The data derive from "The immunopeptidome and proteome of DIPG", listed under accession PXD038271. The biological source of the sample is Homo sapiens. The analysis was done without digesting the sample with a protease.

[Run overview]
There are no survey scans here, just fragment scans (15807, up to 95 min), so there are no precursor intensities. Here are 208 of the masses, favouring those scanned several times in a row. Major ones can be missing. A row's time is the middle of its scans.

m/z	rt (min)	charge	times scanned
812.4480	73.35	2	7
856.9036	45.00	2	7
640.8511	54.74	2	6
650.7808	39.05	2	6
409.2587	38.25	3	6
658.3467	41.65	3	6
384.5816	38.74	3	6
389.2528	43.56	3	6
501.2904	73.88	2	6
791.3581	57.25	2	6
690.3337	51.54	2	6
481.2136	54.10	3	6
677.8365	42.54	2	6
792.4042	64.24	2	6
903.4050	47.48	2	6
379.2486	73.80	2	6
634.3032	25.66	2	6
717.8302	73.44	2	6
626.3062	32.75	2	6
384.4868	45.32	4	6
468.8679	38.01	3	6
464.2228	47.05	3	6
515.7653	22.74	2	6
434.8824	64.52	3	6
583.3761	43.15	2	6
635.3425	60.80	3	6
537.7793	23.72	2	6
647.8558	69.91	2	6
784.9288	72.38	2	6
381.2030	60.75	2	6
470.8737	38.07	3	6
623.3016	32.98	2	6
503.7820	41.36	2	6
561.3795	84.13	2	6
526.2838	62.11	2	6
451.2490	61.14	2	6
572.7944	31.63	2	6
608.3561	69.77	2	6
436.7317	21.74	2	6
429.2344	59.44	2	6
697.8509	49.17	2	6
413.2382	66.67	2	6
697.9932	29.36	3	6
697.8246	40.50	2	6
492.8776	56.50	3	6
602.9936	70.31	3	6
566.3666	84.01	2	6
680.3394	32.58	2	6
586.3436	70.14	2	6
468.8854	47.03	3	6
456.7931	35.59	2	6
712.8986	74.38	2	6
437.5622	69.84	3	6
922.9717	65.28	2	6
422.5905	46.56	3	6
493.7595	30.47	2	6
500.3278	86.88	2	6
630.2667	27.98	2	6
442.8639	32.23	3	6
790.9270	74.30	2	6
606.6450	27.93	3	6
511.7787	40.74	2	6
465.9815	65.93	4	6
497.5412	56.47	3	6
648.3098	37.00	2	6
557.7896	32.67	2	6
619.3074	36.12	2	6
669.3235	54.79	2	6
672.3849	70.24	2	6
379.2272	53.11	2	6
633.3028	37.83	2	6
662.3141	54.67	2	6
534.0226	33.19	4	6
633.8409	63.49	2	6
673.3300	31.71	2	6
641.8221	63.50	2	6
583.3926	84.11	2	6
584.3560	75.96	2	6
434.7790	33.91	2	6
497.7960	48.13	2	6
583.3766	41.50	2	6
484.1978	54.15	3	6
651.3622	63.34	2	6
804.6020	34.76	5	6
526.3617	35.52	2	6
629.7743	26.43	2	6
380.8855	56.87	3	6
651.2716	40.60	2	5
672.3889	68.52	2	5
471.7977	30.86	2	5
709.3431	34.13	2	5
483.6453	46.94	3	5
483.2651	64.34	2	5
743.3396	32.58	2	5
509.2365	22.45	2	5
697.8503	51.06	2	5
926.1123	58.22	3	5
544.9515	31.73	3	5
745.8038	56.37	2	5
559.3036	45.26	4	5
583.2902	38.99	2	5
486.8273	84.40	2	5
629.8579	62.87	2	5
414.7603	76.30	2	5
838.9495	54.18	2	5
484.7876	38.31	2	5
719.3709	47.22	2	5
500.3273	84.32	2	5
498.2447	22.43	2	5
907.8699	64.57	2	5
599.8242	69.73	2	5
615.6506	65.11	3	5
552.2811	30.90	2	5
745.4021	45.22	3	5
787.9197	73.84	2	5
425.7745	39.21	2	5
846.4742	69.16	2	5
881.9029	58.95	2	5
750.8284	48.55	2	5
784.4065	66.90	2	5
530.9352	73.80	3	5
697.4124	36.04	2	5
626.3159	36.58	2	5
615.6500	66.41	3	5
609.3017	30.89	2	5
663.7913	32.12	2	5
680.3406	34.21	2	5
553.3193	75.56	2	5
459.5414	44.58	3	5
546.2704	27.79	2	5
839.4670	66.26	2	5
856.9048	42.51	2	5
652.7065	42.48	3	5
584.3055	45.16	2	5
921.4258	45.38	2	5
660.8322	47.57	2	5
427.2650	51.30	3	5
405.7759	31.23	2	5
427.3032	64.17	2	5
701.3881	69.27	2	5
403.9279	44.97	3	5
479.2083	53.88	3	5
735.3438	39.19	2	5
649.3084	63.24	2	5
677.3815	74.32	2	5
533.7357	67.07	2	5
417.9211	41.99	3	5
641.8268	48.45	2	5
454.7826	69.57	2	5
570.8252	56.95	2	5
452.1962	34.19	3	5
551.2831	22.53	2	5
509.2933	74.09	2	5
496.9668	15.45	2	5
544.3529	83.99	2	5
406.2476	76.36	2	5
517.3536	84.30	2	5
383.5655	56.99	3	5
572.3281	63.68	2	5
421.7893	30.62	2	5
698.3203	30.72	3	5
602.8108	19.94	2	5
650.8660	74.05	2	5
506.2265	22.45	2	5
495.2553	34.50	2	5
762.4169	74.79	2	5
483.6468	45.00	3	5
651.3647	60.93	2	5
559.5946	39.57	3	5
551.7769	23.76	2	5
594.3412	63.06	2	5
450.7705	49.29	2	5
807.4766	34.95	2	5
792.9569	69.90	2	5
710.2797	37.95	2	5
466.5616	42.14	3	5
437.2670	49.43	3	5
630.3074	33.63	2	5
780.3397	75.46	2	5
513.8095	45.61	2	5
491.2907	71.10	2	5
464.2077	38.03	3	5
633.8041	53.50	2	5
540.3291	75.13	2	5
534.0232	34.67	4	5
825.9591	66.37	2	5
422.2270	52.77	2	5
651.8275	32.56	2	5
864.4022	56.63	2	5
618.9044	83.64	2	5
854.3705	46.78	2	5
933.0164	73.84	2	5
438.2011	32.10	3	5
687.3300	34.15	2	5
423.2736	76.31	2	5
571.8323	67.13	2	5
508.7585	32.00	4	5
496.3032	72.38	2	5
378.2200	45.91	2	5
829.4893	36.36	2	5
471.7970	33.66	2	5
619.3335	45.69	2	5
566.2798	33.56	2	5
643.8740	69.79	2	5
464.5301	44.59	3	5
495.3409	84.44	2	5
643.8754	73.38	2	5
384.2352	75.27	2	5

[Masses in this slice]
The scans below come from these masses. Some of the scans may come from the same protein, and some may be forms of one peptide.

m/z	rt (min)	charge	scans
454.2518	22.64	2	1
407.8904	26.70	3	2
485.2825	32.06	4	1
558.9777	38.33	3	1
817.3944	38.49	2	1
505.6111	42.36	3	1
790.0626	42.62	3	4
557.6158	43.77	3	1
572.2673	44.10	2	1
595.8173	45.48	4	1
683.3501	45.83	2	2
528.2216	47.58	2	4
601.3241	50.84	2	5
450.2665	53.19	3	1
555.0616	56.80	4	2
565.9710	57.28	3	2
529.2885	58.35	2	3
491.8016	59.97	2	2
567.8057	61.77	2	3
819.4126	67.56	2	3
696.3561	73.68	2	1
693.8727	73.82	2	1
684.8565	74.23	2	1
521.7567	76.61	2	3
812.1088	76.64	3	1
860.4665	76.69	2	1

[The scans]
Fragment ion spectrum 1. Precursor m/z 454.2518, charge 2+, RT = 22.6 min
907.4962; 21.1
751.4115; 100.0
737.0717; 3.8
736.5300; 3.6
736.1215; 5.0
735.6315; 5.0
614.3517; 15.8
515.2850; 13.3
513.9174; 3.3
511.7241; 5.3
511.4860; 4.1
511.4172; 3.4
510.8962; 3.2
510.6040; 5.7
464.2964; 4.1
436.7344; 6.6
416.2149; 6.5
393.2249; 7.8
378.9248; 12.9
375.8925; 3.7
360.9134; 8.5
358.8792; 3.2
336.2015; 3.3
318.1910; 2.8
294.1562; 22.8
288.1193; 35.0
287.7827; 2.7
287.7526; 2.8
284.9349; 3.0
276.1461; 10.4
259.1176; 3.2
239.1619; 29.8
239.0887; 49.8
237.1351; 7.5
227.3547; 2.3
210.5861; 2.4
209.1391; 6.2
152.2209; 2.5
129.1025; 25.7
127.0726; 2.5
Candidate: GVHVVKPGD
Confidence: 0.99
Fragment matches:
* 751.4115 = y(7)
* 288.1193 = y(3)
* 129.1025 = a(2)
* 294.1562 = b(3)
* 907.4962 = prec
* 614.3517 = y(6)
* 515.2850 = y(5)
* 276.1461 = b(3)-18
* 393.2249 = b(4)
* 237.1351 = int. VH
* 416.2149 = y(4)
* 209.1391 = int. VH-28
* 464.2964 = int. HVVK
* 336.2015 = int. VHV

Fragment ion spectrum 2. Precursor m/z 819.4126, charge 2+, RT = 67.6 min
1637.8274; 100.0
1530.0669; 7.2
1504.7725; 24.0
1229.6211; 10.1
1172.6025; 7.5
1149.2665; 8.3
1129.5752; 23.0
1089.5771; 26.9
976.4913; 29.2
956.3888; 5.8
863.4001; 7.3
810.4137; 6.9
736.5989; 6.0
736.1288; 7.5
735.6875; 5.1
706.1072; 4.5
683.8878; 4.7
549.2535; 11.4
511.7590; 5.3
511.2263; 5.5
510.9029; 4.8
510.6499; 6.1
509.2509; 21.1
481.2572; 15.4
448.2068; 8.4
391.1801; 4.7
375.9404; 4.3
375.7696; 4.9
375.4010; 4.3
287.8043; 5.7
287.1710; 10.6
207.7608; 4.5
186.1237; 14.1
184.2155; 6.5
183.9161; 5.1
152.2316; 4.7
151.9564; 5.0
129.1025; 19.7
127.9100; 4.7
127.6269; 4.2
Candidate: (pyro)-QLFHPEQLITGKED
Confidence: 0.85
Other candidates: (pyro)-QIFHPEQLITGKED (0.10)
Leucine and isoleucine cannot be told apart here.
Fragment matches for the first candidate:
* 1637.8274 = prec
* 976.4913 = b(8)
* 1089.5771 = b(9)
* 1504.7725 = b(13)
* 1129.5752 = y(10)
* 509.2509 = b(4)
* 481.2572 = a(4)
* 549.2535 = y(5)
* 287.1710 = int. TGK
* 1229.6211 = b(11)-18
* 448.2068 = y(4)
* 1172.6025 = b(10)-18
* 863.4001 = b(7)
* 810.4137 = prec-18^2
* 391.1801 = y(3)

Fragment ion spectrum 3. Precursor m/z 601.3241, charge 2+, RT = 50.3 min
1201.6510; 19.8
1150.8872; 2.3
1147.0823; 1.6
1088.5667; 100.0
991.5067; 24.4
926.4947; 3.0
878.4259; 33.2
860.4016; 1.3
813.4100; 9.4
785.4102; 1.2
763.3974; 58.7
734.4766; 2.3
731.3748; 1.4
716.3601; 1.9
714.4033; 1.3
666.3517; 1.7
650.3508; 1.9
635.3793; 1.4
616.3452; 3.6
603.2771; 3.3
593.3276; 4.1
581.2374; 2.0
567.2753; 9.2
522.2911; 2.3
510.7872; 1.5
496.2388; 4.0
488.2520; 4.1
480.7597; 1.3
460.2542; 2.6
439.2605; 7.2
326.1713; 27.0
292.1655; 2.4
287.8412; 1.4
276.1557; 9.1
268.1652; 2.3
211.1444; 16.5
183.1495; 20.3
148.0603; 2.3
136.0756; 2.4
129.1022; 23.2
Candidate: IPLDPVAGYKE
Confidence: 0.99
Fragment matches:
* 1088.5667 = y(10)
* 763.3974 = y(7)
* 878.4259 = y(8)
* 326.1713 = int. PLD
* 991.5067 = y(9)
* 183.1495 = a(2)
* 1201.6510 = prec
* 211.1444 = b(2)
* 567.2753 = y(5)
* 276.1557 = y(2)
* 439.2605 = b(4)
* 488.2520 = int. PVAGY
* 593.3276 = int. PLDPVA
* 496.2388 = y(4)
* 616.3452 = int. PVAGYK
* 926.4947 = b(9)
* 292.1655 = int. YK
* 136.0756 = Y immonium
* 522.2911 = int. PLDPV
* 148.0603 = y(1)
* 268.1652 = int. PVA
* 666.3517 = y(6)
* 635.3793 = b(6)
* 860.4016 = y(8)-18

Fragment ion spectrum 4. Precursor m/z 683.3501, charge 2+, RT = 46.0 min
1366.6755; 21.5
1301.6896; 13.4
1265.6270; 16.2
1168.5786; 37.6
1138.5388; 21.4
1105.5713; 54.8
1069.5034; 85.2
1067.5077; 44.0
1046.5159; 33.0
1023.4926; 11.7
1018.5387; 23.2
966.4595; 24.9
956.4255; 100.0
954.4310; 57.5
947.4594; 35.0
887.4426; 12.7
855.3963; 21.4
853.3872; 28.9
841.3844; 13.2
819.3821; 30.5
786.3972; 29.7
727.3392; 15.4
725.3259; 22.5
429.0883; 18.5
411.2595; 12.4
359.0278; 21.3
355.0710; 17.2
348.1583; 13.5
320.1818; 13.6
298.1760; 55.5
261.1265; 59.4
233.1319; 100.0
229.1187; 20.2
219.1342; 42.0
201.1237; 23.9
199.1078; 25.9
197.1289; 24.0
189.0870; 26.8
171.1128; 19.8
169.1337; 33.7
Candidate: M(ox)LSAEEKAAVTSL
Confidence: 0.90
Fragment matches:
* 233.1319 = a(2)
* 261.1265 = b(2)
* 1105.5713 = y(11)
* 219.1342 = y(2)
* 947.4594 = b(9)
* 1046.5159 = b(10)
* 197.1289 = b(2)-64
* 201.1237 = y(2)-18
* 1018.5387 = y(10)
* 320.1818 = y(3)
* 348.1583 = b(3)

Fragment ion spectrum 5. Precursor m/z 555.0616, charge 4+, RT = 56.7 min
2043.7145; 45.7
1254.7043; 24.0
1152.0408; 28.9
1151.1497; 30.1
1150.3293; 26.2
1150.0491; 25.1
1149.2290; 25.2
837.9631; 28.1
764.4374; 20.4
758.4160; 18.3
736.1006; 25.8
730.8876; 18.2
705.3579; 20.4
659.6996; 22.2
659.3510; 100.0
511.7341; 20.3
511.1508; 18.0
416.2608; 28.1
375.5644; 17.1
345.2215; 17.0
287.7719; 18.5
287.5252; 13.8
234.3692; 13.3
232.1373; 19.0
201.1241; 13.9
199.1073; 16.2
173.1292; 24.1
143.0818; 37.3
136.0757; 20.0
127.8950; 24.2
Candidate: AAVTSLFAKVKVDEVGGEALGR
Confidence: 0.90
Fragment matches:
* 659.3510 = y(7)
* 143.0818 = b(2)
* 837.9631 = y(16)^2
* 416.2608 = y(4)
* 764.4374 = y(15)^2
* 232.1373 = y(2)
* 758.4160 = y(8)
* 345.2215 = y(3)

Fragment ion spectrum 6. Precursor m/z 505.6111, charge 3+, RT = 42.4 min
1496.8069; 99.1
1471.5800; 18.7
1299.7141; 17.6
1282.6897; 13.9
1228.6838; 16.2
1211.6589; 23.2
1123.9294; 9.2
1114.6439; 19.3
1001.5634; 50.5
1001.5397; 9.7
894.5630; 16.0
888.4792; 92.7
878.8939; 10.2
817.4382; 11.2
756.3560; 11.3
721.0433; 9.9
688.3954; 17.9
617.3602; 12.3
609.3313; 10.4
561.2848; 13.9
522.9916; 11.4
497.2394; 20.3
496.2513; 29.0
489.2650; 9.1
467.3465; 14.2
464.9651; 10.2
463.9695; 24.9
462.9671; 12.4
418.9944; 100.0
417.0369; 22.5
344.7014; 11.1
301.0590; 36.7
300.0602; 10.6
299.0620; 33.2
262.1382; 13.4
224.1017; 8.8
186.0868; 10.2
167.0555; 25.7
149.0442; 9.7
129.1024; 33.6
Candidate: QSANLLAEAKKLND
Confidence: 0.99
Fragment matches:
* 888.4792 = y(8)
* 1001.5634 = y(9)
* 496.2513 = b(5)-18
* 1211.6589 = y(11)-17
* 1114.6439 = y(10)
* 688.3954 = y(6)
* 1299.7141 = y(12)
* 1228.6838 = y(11)
* 1282.6897 = y(12)-17
* 617.3602 = y(5)
* 817.4382 = y(7)
* 344.7014 = y(6)^2
* 609.3313 = b(6)-18
* 489.2650 = y(4)

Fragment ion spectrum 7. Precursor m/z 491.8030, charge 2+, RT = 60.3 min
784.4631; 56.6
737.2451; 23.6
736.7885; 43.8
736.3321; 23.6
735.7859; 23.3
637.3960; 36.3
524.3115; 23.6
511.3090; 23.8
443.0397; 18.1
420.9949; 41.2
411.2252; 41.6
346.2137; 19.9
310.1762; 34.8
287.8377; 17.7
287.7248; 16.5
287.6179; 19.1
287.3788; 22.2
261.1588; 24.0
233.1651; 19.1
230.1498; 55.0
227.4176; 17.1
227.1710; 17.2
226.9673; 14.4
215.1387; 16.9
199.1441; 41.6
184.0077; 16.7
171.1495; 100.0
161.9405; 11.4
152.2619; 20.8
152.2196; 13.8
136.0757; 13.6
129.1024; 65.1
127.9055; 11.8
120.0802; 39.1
Candidate: VVFLITKY
Confidence: 0.99
Fragment matches:
* 171.1495 = a(2)
* 784.4631 = y(6)
* 230.1498 = int. TK
* 199.1441 = b(2)
* 411.2252 = y(3)
* 120.0802 = F immonium
* 637.3960 = y(5)
* 310.1762 = y(2)
* 261.1588 = int. FL
* 524.3115 = y(4)
* 346.2137 = b(3)
* 233.1651 = int. FL-28
* 215.1387 = int. IT
* 136.0757 = Y immonium

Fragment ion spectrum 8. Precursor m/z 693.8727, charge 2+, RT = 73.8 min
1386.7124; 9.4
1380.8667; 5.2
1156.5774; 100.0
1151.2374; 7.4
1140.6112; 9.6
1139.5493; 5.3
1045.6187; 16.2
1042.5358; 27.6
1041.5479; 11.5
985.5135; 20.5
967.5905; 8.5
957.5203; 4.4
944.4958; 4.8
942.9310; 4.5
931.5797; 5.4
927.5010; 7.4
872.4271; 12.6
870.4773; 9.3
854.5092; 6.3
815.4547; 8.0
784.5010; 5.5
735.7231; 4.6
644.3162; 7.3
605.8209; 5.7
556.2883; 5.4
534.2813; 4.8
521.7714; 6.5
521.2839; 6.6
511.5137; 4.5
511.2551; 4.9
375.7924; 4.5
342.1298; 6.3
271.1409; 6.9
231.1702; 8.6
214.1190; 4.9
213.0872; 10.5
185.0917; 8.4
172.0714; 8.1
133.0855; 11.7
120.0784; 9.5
Candidate: DPENFRLLGNVL
Confidence: 0.99
Fragment matches:
* 1156.5774 = b(10)
* 1042.5358 = b(9)
* 985.5135 = b(8)
* 1045.6187 = y(9)
* 872.4271 = b(7)
* 213.0872 = b(2)
* 231.1702 = y(2)
* 185.0917 = a(2)
* 172.0714 = int. GN
* 644.3162 = int. PENFR
* 271.1409 = int. GNV
* 521.7714 = b(9)^2
* 342.1298 = b(3)
* 784.5010 = y(7)
* 931.5797 = y(8)
* 1139.5493 = b(10)-17
* 214.1190 = int. NV
* 957.5203 = a(8)

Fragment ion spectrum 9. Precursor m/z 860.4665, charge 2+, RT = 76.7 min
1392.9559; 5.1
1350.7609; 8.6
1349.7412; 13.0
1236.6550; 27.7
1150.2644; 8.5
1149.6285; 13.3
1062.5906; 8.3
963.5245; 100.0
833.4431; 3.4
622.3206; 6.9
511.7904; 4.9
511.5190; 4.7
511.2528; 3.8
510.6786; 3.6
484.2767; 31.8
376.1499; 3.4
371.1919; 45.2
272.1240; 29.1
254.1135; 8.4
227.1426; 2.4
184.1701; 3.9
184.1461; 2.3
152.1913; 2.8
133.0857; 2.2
Candidate: (ac)-ASAVLSSVPTTASRFAL
Confidence: 0.90
Fragment matches:
* 963.5245 = y(9)
* 371.1919 = b(4)
* 484.2767 = b(5)
* 272.1240 = b(3)
* 1236.6550 = y(12)
* 1149.6285 = y(11)
* 1349.7412 = y(13)
* 254.1135 = b(3)-18
* 1062.5906 = y(10)

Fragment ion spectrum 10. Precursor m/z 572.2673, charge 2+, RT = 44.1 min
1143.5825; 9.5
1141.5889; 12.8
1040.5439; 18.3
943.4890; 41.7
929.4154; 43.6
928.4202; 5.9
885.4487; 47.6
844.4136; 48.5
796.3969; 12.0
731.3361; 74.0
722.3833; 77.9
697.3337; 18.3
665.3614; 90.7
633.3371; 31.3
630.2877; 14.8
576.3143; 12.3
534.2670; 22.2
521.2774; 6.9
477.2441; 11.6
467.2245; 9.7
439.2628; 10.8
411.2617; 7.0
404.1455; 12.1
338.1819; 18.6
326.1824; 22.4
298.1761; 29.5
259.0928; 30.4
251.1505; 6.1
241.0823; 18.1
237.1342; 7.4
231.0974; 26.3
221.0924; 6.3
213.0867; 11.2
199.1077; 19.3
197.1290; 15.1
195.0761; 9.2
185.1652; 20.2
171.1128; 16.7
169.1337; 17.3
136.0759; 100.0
Candidate: EEYGPELHVA
Confidence: 0.99
Fragment matches:
* 136.0759 = Y immonium
* 665.3614 = y(6)
* 722.3833 = y(7)
* 885.4487 = y(8)
* 259.0928 = b(2)
* 231.0974 = a(2)
* 326.1824 = y(3)
* 241.0823 = b(2)-18
* 171.1128 = y(2)-18
* 576.3143 = int. PELHV
* 404.1455 = b(3)-18
* 477.2441 = int. PELH
* 439.2628 = y(4)
* 237.1342 = int. HV
* 221.0924 = int. YG
* 251.1505 = int. LH

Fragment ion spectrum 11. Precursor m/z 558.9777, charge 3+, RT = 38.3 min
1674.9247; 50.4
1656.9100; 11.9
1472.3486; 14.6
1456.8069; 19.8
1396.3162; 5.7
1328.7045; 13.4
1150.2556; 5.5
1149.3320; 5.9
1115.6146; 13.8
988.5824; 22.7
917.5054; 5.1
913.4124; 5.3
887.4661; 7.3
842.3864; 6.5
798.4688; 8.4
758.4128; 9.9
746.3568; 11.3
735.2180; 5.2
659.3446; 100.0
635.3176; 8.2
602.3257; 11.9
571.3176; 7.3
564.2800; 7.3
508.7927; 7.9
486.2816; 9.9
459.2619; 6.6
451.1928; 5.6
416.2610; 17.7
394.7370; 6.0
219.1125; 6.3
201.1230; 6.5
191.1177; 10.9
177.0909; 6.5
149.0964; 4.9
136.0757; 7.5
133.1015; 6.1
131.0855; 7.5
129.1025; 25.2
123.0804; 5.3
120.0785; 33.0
Relative to scan 5, this peptide measures about 542.31 Da lighter. Shared peaks include scan 5's y(4), y(7) and y(8).
Candidate: FAKVKVDEVGGEALGR
Confidence: 0.90
Fragment matches:
* 659.3446 = y(7)
* 1674.9247 = prec
* 120.0785 = F immonium
* 1456.8069 = y(14)
* 416.2610 = y(4)
* 1328.7045 = y(13)
* 602.3257 = y(6)
* 191.1177 = a(2)
* 758.4128 = y(8)
* 508.7927 = b(9)^2
* 887.4661 = y(9)
* 459.2619 = b(8)^2
* 219.1125 = b(2)
* 394.7370 = b(7)^2
* 917.5054 = b(8)

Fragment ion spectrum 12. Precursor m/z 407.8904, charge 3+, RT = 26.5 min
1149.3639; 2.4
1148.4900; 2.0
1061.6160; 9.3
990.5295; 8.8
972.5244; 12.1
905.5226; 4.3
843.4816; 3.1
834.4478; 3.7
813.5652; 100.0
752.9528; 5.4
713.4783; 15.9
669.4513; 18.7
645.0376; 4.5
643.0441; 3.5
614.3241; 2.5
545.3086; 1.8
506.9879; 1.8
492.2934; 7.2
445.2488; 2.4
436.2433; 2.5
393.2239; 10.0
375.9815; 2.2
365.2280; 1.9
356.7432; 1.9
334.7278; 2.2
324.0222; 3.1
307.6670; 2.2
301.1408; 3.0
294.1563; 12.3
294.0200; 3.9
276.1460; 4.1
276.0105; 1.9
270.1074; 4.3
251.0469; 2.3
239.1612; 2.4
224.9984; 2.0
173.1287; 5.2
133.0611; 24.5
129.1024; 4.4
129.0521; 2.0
Candidate: GVHVVKPGDTVN
Confidence: 0.99
Fragment matches:
* 133.0611 = y(1)
* 294.1563 = b(3)
* 972.5244 = b(10)-18
* 393.2239 = b(4)
* 990.5295 = b(10)
* 492.2934 = b(5)
* 129.1024 = a(2)
* 270.1074 = int. PGD
* 276.1460 = b(3)-18
* 436.2433 = b(9)-18^2
* 445.2488 = b(9)^2
* 365.2280 = a(4)
* 545.3086 = b(11)^2

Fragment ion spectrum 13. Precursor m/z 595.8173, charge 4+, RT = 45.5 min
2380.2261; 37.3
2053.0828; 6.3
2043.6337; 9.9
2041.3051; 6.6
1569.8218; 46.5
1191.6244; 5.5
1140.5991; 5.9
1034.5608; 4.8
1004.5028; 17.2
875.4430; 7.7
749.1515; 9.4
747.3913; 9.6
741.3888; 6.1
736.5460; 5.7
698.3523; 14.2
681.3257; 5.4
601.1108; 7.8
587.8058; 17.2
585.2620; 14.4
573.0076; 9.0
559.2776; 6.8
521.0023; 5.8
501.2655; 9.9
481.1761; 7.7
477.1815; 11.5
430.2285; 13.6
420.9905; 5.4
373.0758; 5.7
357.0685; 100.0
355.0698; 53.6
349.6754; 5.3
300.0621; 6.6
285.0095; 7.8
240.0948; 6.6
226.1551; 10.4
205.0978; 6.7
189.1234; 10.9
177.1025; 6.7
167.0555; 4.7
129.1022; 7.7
Candidate: PSQSANLLAEAKKLNDAQAPKAD
Confidence: 0.90
Fragment matches:
* 1569.8218 = y(15)
* 585.2620 = b(6)
* 698.3523 = b(7)
* 430.2285 = y(4)
* 501.2655 = y(5)
* 741.3888 = y(14)-17^2
* 681.3257 = b(7)-17
* 1034.5608 = y(20)^2

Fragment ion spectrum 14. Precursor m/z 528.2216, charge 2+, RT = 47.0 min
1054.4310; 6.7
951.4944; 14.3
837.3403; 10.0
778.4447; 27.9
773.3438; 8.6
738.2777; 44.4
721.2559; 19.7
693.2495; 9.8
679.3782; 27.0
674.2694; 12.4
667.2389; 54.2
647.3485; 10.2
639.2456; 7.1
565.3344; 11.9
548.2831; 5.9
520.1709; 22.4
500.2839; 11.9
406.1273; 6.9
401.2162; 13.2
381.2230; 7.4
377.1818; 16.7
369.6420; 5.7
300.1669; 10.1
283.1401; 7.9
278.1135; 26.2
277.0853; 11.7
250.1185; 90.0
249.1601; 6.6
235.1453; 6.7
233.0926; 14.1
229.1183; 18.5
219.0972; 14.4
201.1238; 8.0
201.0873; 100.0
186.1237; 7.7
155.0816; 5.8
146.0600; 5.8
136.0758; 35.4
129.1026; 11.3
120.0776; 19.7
Candidate: M(ox)EENFAVEA
Confidence: 0.99
Fragment matches:
* 201.0873 = y(2)-18
* 667.2389 = b(5)
* 738.2777 = b(6)
* 520.1709 = b(4)
* 721.2559 = b(6)-17
* 219.0972 = y(2)
* 277.0853 = b(2)
* 837.3403 = b(7)
* 773.3438 = b(7)-64
* 639.2456 = a(5)
* 406.1273 = b(3)

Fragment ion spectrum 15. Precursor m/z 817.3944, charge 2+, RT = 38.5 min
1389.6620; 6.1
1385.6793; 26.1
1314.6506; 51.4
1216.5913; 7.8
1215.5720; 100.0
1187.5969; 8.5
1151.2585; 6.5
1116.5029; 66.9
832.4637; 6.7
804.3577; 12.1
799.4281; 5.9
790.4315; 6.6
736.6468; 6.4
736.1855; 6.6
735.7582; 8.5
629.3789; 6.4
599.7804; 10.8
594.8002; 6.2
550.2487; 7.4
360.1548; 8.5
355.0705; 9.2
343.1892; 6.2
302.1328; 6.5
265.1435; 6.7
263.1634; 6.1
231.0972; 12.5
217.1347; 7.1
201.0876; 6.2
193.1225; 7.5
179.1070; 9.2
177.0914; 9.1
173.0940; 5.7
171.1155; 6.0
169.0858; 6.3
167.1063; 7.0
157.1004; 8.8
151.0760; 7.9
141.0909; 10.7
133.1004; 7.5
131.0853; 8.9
Candidate: PFDNSSRPSQVVAET
Confidence: 0.98
Fragment matches:
* 1215.5720 = b(11)
* 1116.5029 = b(10)
* 1314.6506 = b(12)
* 1385.6793 = b(13)
* 231.0972 = y(2)-18
* 804.3577 = b(7)
* 599.7804 = b(11)-17^2
* 360.1548 = b(3)
* 550.2487 = b(10)-17^2
* 217.1347 = a(2)
* 302.1328 = y(3)-18
* 201.0876 = int. AE
* 1389.6620 = y(13)

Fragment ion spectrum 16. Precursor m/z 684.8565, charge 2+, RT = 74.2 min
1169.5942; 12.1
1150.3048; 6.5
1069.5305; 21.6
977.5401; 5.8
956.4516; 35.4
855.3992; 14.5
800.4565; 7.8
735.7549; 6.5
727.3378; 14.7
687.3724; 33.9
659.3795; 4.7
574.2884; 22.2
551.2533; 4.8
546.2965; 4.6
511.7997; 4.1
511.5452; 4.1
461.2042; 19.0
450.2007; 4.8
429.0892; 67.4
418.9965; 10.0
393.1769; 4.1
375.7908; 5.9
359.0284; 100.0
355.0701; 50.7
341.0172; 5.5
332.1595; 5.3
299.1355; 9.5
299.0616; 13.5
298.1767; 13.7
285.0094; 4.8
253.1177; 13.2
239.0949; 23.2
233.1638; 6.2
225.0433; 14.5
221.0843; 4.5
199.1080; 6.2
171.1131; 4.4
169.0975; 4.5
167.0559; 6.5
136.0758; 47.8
Candidate: PAYELLITGGTYA
Confidence: 0.99
Fragment matches:
* 136.0758 = Y immonium
* 687.3724 = b(6)
* 574.2884 = b(5)
* 461.2042 = b(4)
* 253.1177 = y(2)
* 800.4565 = b(7)
* 332.1595 = b(3)
* 450.2007 = y(5)-18
* 659.3795 = a(6)
* 546.2965 = a(5)
* 169.0975 = b(2)
* 393.1769 = y(4)-18

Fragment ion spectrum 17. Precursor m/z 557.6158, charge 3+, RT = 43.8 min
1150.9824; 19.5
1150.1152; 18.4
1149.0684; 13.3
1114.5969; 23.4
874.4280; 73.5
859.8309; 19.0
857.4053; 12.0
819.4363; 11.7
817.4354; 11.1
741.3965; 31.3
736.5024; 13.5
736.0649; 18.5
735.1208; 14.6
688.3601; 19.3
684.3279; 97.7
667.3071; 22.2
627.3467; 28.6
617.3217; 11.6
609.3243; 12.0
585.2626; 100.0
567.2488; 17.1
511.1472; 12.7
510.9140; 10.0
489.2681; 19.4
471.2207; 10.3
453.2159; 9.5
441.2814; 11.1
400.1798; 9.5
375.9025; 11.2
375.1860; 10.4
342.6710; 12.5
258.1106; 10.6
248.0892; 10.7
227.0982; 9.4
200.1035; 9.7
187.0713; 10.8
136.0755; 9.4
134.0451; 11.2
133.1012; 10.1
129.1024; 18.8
Candidate: PSQSANVLGEAQKLND
Confidence: 0.99
Fragment matches:
* 585.2626 = b(6)
* 684.3279 = b(7)
* 874.4280 = y(8)
* 667.3071 = b(7)-17
* 489.2681 = y(4)
* 688.3601 = y(6)
* 567.2488 = b(6)-18
* 857.4053 = y(8)-17
* 617.3217 = y(5)
* 134.0451 = y(1)
* 441.2814 = int. AQKL
* 187.0713 = int. GE
* 248.0892 = y(2)
* 258.1106 = int. GEA
* 471.2207 = b(5)
* 200.1035 = int. AQ
* 453.2159 = b(5)-18
* 400.1798 = b(4)

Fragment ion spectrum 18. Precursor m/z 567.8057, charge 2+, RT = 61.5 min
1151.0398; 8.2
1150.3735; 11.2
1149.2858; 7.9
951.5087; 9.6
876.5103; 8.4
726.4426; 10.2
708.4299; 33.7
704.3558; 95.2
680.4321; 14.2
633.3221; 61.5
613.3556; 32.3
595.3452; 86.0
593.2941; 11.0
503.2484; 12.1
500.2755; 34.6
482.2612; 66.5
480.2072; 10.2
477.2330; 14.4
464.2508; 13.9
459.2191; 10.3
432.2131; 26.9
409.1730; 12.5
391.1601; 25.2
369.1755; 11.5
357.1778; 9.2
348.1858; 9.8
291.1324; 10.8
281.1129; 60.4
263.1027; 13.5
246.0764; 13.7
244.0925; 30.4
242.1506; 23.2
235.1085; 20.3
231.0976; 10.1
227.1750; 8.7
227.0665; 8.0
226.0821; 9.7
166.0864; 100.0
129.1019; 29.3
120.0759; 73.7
Candidate: EEKLIIQDF
Confidence: 0.99
Fragment matches:
* 166.0864 = y(1)
* 595.3452 = b(5)-18
* 482.2612 = b(4)-18
* 281.1129 = y(2)
* 500.2755 = b(4)
* 708.4299 = b(6)-18
* 613.3556 = b(5)
* 244.0925 = int. QD
* 391.1601 = y(3)-18
* 242.1506 = int. IQ
* 263.1027 = y(2)-18
* 409.1730 = y(3)
* 369.1755 = b(3)-18
* 726.4426 = b(6)
* 231.0976 = a(2)
* 951.5087 = b(8)-18
* 357.1778 = int. IQD
* 227.1750 = int. LI
* 876.5103 = y(7)

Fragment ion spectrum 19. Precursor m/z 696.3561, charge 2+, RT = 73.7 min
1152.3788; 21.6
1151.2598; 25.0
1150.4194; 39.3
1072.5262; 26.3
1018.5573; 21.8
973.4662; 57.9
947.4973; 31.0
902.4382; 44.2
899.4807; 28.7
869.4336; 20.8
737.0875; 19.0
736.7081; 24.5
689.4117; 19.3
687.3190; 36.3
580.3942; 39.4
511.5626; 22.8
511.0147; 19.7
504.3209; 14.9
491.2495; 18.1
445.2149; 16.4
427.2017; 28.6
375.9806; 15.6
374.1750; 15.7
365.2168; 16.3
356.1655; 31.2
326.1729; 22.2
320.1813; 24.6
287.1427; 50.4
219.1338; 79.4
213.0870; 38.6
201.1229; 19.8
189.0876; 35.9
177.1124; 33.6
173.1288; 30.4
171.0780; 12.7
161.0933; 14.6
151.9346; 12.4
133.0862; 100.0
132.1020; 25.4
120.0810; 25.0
Relative to scan 4, this peptide measures about 26.01 Da heavier. Shared peaks include scan 4's y(2), y(3) and y(10). Shifted by that mass: scan 4's b(2) to 287.1427, b(3) to 374.1750, b(9) to 973.4662, b(10) to 1072.5262.
Candidate: (ac)-MLSAEEKAAVTSL
Confidence: 0.99
Fragment matches:
* 219.1338 = y(2)
* 973.4662 = b(9)
* 287.1427 = b(2)
* 902.4382 = b(8)
* 189.0876 = int. TS
* 356.1655 = b(3)-18
* 947.4973 = y(9)
* 427.2017 = b(4)-18
* 1072.5262 = b(10)
* 132.1020 = y(1)
* 320.1813 = y(3)
* 1018.5573 = y(10)
* 201.1229 = y(2)-18
* 689.4117 = y(7)
* 445.2149 = b(4)
* 374.1750 = b(3)
* 161.0933 = int. TS-28
* 171.0780 = int. TS-18

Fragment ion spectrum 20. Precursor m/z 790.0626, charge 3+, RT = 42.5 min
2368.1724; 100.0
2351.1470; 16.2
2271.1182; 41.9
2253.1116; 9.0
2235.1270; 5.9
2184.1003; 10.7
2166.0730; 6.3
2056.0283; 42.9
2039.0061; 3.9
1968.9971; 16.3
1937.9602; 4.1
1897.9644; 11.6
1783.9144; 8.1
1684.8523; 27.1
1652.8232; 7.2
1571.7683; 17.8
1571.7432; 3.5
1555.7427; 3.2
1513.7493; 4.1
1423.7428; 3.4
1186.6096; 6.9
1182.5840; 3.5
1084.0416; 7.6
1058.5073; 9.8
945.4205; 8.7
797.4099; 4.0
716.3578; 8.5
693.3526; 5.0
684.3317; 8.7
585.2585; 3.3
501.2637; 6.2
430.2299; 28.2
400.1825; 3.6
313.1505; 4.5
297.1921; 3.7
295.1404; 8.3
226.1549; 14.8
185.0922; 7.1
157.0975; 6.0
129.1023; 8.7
Against scan 17, this peptide measures about 697.34 Da heavier. The peaks in common include scan 17's b(4), b(6) and b(7). Shifted by that mass: that scan's y(2) to 945.4205 (y(9) here), y(4) to 1186.6096 (y(11) here), y(8) to 1571.7683 (y(15) here).
Candidate: PSQSANVLGEAQKLNDSQAPKAD
Confidence: 0.99
Fragment matches:
* 2368.1724 = prec
* 2056.0283 = y(20)
* 2271.1182 = y(22)
* 430.2299 = y(4)
* 1684.8523 = y(16)
* 1571.7683 = y(15)
* 1968.9971 = y(19)
* 226.1549 = int. PK
* 1897.9644 = y(18)
* 2184.1003 = y(21)
* 1058.5073 = y(10)
* 2253.1116 = y(22)-18
* 684.3317 = b(7)
* 945.4205 = y(9)
* 716.3578 = y(7)
* 295.1404 = b(3)-18
* 1783.9144 = y(17)
* 1084.0416 = y(21)-17^2
* 1652.8232 = b(16)
* 185.0922 = b(2)
* 1186.6096 = y(11)
* 2166.0730 = y(21)-18
* 501.2637 = y(5)
* 157.0975 = a(2)
* 2235.1270 = b(22)
* 693.3526 = y(13)^2
* 313.1505 = b(3)
* 797.4099 = b(8)
* 2039.0061 = y(20)-17
* 297.1921 = int. APK
* 400.1825 = b(4)
* 1182.5840 = b(12)
* 1423.7428 = b(14)
* 585.2585 = b(6)

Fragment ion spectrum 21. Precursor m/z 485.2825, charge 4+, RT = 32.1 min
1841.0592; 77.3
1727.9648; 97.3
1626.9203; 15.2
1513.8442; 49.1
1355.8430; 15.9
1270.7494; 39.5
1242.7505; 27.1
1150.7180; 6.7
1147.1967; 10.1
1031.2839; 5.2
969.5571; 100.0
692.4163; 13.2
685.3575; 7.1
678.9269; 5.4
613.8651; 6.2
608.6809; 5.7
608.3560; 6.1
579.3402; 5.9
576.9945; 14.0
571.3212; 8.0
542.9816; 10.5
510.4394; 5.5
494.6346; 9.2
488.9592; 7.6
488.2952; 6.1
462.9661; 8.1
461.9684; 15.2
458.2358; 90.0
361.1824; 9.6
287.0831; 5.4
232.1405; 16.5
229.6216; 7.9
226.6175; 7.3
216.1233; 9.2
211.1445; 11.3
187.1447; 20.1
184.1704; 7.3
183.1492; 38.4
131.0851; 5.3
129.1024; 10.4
Candidate: PLTITVRTKKDNIPEGR
Confidence: 0.98
Fragment matches:
* 969.5571 = prec^2
* 1727.9648 = y(15)
* 458.2358 = y(4)
* 1841.0592 = y(16)
* 1513.8442 = y(13)
* 183.1492 = a(2)
* 232.1405 = y(2)
* 1626.9203 = y(14)
* 211.1445 = b(2)
* 542.9816 = y(14)^3
* 361.1824 = y(3)
* 571.3212 = y(5)
* 229.6216 = y(4)^2
* 685.3575 = y(6)

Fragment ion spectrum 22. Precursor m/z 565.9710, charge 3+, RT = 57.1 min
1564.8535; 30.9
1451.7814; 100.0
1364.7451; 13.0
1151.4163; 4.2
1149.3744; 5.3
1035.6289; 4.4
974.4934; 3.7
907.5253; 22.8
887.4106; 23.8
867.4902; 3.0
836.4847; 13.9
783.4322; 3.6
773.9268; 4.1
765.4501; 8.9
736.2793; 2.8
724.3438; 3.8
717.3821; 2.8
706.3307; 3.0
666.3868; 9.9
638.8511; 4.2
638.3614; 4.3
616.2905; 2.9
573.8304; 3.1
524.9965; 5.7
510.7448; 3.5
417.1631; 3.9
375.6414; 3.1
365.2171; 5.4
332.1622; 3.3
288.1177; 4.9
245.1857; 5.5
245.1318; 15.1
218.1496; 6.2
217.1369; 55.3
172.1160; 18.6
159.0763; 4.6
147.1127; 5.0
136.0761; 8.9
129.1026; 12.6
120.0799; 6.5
Candidate: MLSAEEKAAVTSLFAK
Confidence: 0.99
Fragment matches:
* 1451.7814 = y(14)
* 217.1369 = a(2)
* 1564.8535 = y(15)
* 907.5253 = y(9)
* 245.1318 = b(2)
* 836.4847 = y(8)
* 1364.7451 = y(13)
* 129.1026 = y(1)-18
* 666.3868 = y(6)
* 765.4501 = y(7)
* 120.0799 = F immonium
* 218.1496 = y(2)
* 365.2171 = y(3)
* 147.1127 = y(1)
* 288.1177 = int. SAE
* 159.0763 = int. SA
* 1035.6289 = y(10)
* 638.3614 = y(12)-18^2
* 638.8511 = y(12)-17^2
* 773.9268 = y(15)-18^2
* 417.1631 = int. SAEE
* 332.1622 = b(3)
* 573.8304 = y(11)-18^2
* 717.3821 = y(14)-18^2

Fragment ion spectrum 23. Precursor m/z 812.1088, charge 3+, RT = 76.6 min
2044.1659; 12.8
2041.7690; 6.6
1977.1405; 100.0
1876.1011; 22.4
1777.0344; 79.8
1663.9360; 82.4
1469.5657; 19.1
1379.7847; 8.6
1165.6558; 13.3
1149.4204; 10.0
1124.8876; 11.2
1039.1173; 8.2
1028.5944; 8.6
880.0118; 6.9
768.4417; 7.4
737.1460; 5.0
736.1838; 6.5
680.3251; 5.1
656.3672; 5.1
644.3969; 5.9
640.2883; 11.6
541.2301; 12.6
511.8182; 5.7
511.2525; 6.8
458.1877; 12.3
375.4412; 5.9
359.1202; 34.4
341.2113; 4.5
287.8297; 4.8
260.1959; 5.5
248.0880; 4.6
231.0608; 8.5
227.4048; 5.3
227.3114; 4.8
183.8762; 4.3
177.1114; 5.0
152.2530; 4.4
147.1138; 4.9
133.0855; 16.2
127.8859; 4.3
Candidate: DDQVTVIGAGVTLHEALAAAELLK
Confidence: 0.99
Fragment matches:
* 1977.1405 = y(20)
* 1663.9360 = y(17)
* 1777.0344 = y(18)
* 359.1202 = b(3)
* 1876.1011 = y(19)
* 1165.6558 = y(11)
* 541.2301 = b(5)-18
* 458.1877 = b(4)
* 640.2883 = b(6)-18
* 1028.5944 = y(10)
* 1379.7847 = y(13)
* 231.0608 = b(2)
* 768.4417 = y(15)^2
* 880.0118 = y(18)-18^2
* 644.3969 = y(6)
* 260.1959 = y(2)
* 147.1138 = y(1)

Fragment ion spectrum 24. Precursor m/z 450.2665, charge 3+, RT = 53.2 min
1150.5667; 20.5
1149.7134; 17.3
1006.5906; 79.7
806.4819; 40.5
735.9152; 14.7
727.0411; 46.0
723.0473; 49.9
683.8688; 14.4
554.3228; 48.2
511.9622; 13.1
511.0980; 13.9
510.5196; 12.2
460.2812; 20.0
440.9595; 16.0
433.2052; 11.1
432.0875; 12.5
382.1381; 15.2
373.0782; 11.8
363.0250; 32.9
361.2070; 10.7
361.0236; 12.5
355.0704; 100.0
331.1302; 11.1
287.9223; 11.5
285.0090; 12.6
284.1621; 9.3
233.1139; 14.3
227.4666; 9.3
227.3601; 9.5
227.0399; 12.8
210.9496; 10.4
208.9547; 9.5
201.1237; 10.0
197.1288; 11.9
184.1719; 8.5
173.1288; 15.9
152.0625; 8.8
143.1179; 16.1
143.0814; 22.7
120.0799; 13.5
Candidate: AAVTSLFAKVKVD
Confidence: 0.99
Fragment matches:
* 1006.5906 = y(9)
* 554.3228 = y(10)^2
* 806.4819 = y(7)
* 143.0814 = b(2)
* 460.2812 = y(4)
* 233.1139 = y(2)
* 120.0799 = F immonium
* 361.2070 = y(3)

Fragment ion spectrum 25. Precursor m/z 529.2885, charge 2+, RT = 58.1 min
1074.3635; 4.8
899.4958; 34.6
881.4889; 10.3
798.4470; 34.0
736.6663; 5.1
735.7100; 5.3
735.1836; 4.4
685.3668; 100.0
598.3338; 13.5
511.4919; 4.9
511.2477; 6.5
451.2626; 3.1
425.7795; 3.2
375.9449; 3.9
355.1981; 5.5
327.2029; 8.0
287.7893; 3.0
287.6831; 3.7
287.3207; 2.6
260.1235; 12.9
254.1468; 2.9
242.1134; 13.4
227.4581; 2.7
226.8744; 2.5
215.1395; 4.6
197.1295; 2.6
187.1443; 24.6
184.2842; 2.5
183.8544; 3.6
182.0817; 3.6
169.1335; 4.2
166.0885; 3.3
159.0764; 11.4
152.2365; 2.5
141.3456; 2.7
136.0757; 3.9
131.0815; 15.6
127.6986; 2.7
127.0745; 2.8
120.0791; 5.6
Candidate: SATISFRIY
Confidence: 0.99
Fragment matches:
* 685.3668 = y(5)
* 899.4958 = y(7)
* 798.4470 = y(6)
* 187.1443 = int. TI-28
* 131.0815 = a(2)
* 598.3338 = y(4)
* 242.1134 = b(3)-18
* 260.1235 = b(3)
* 159.0764 = b(2)
* 881.4889 = y(7)-18
* 120.0791 = F immonium
* 355.1981 = b(4)-18
* 215.1395 = int. TI
* 136.0757 = Y immonium
* 182.0817 = y(1)
* 451.2626 = y(3)
* 197.1295 = int. TI-18

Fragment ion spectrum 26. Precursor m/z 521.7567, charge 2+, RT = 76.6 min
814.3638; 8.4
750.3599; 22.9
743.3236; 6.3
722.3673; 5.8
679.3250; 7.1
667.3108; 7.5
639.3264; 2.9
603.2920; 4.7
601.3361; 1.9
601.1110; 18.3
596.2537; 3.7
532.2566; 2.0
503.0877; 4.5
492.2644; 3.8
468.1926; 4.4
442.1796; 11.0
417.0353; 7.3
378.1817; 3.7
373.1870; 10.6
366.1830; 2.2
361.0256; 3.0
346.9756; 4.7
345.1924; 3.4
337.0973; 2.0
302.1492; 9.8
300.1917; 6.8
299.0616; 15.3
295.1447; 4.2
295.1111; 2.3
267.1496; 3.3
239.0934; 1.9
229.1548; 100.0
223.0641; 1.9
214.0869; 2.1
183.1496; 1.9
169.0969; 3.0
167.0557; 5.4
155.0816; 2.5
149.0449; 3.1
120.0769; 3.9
Candidate: FFM(ox)PGFAPL
Confidence: 0.99
Fragment matches:
* 229.1548 = y(2)
* 750.3599 = b(7)-64
* 442.1796 = b(3)
* 373.1870 = int. PGFA
* 302.1492 = int. PGF
* 814.3638 = b(7)
* 679.3250 = b(6)-64
* 300.1917 = y(3)
* 743.3236 = b(6)
* 295.1447 = b(2)
* 378.1817 = b(3)-64
* 596.2537 = b(5)
* 267.1496 = a(2)
* 169.0969 = int. AP
* 155.0816 = int. PG
* 295.1111 = int. FM(ox)
* 532.2566 = b(5)-64
* 601.3361 = y(6)

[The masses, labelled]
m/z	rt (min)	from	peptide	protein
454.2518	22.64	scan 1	GVHVVKPGD	spa of Staphylococcus aureus, a contaminant
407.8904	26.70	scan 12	GVHVVKPGDTVN	spa of Staphylococcus aureus, a contaminant
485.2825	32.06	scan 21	PLTITVRTKKDNIPEGR	C3 of Bos taurus, a contaminant
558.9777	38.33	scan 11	FAKVKVDEVGGEALGR	Hemoglobin fetal subunit beta (P02081) of Bos taurus (or a close relative), a contaminant
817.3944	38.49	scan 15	PFDNSSRPSQVVAET	EEF2
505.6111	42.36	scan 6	QSANLLAEAKKLND	spa of Staphylococcus aureus, a contaminant
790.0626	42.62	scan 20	PSQSANVLGEAQKLNDSQAPKAD	spa of Staphylococcus aureus, a contaminant
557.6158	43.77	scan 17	PSQSANVLGEAQKLND	spa of Staphylococcus aureus, a contaminant
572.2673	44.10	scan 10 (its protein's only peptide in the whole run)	EEYGPELHVA	SNX14 (rests on one peptide)
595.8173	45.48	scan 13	PSQSANLLAEAKKLNDAQAPKAD	spa of Staphylococcus aureus, a contaminant
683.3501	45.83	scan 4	M(ox)LSAEEKAAVTSL	Hemoglobin fetal subunit beta (P02081) of Bos taurus (or a close relative), a contaminant
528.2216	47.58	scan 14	M(ox)EENFAVEA	VIM
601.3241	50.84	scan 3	IPLDPVAGYKE	AHSG of Bos taurus, a contaminant
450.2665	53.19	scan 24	AAVTSLFAKVKVD	Hemoglobin fetal subunit beta (P02081) of Bos taurus (or a close relative), a contaminant
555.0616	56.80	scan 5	AAVTSLFAKVKVDEVGGEALGR	Hemoglobin fetal subunit beta (P02081) of Bos taurus (or a close relative), a contaminant
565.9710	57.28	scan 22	MLSAEEKAAVTSLFAK	Hemoglobin fetal subunit beta (P02081) of Bos taurus (or a close relative), a contaminant
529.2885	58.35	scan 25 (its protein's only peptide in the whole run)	SATISFRIY	RTN1 (rests on one peptide)
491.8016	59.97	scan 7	VVFLITKY	CLTC
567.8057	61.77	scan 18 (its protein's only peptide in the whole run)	EEKLIIQDF	PTPRZ1 (rests on one peptide)
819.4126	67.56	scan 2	(pyro)-QLFHPEQLITGKED	TUBA1A (or a close relative)
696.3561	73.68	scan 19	(ac)-MLSAEEKAAVTSL	Hemoglobin fetal subunit beta (P02081) of Bos taurus (or a close relative), a contaminant
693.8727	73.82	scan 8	DPENFRLLGNVL	Hemoglobin fetal subunit beta (P02081) of Bos taurus (or a close relative), a contaminant
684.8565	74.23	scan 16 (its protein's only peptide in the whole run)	PAYELLITGGTYA	TSPAN3 (rests on one peptide)
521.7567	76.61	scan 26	FFM(ox)PGFAPL	TUBB (or a close relative)
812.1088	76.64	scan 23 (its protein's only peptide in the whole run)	DDQVTVIGAGVTLHEALAAAELLK	TKT (rests on one peptide)
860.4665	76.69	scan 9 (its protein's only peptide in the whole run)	(ac)-ASAVLSSVPTTASRFAL	GKAP1 (rests on one peptide)

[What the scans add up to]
- Scans 1, 6, 12, 13, 17 and 20: 6 peptides of Immunoglobulin G-binding protein A (spa, P38507, Staphylococcus aureus), a common contaminant. These scans cover residues 72-94, 249-271 and 413-424 of its 508 residues.
- Scans 4, 5, 8, 11, 19, 22 and 24: 6 peptides of Hemoglobin fetal subunit beta (P02081, Bos taurus), a common contaminant. These scans cover residues 1-29 and 98-109 of its 145 residues. 1 of the peptides could also come from a close relative.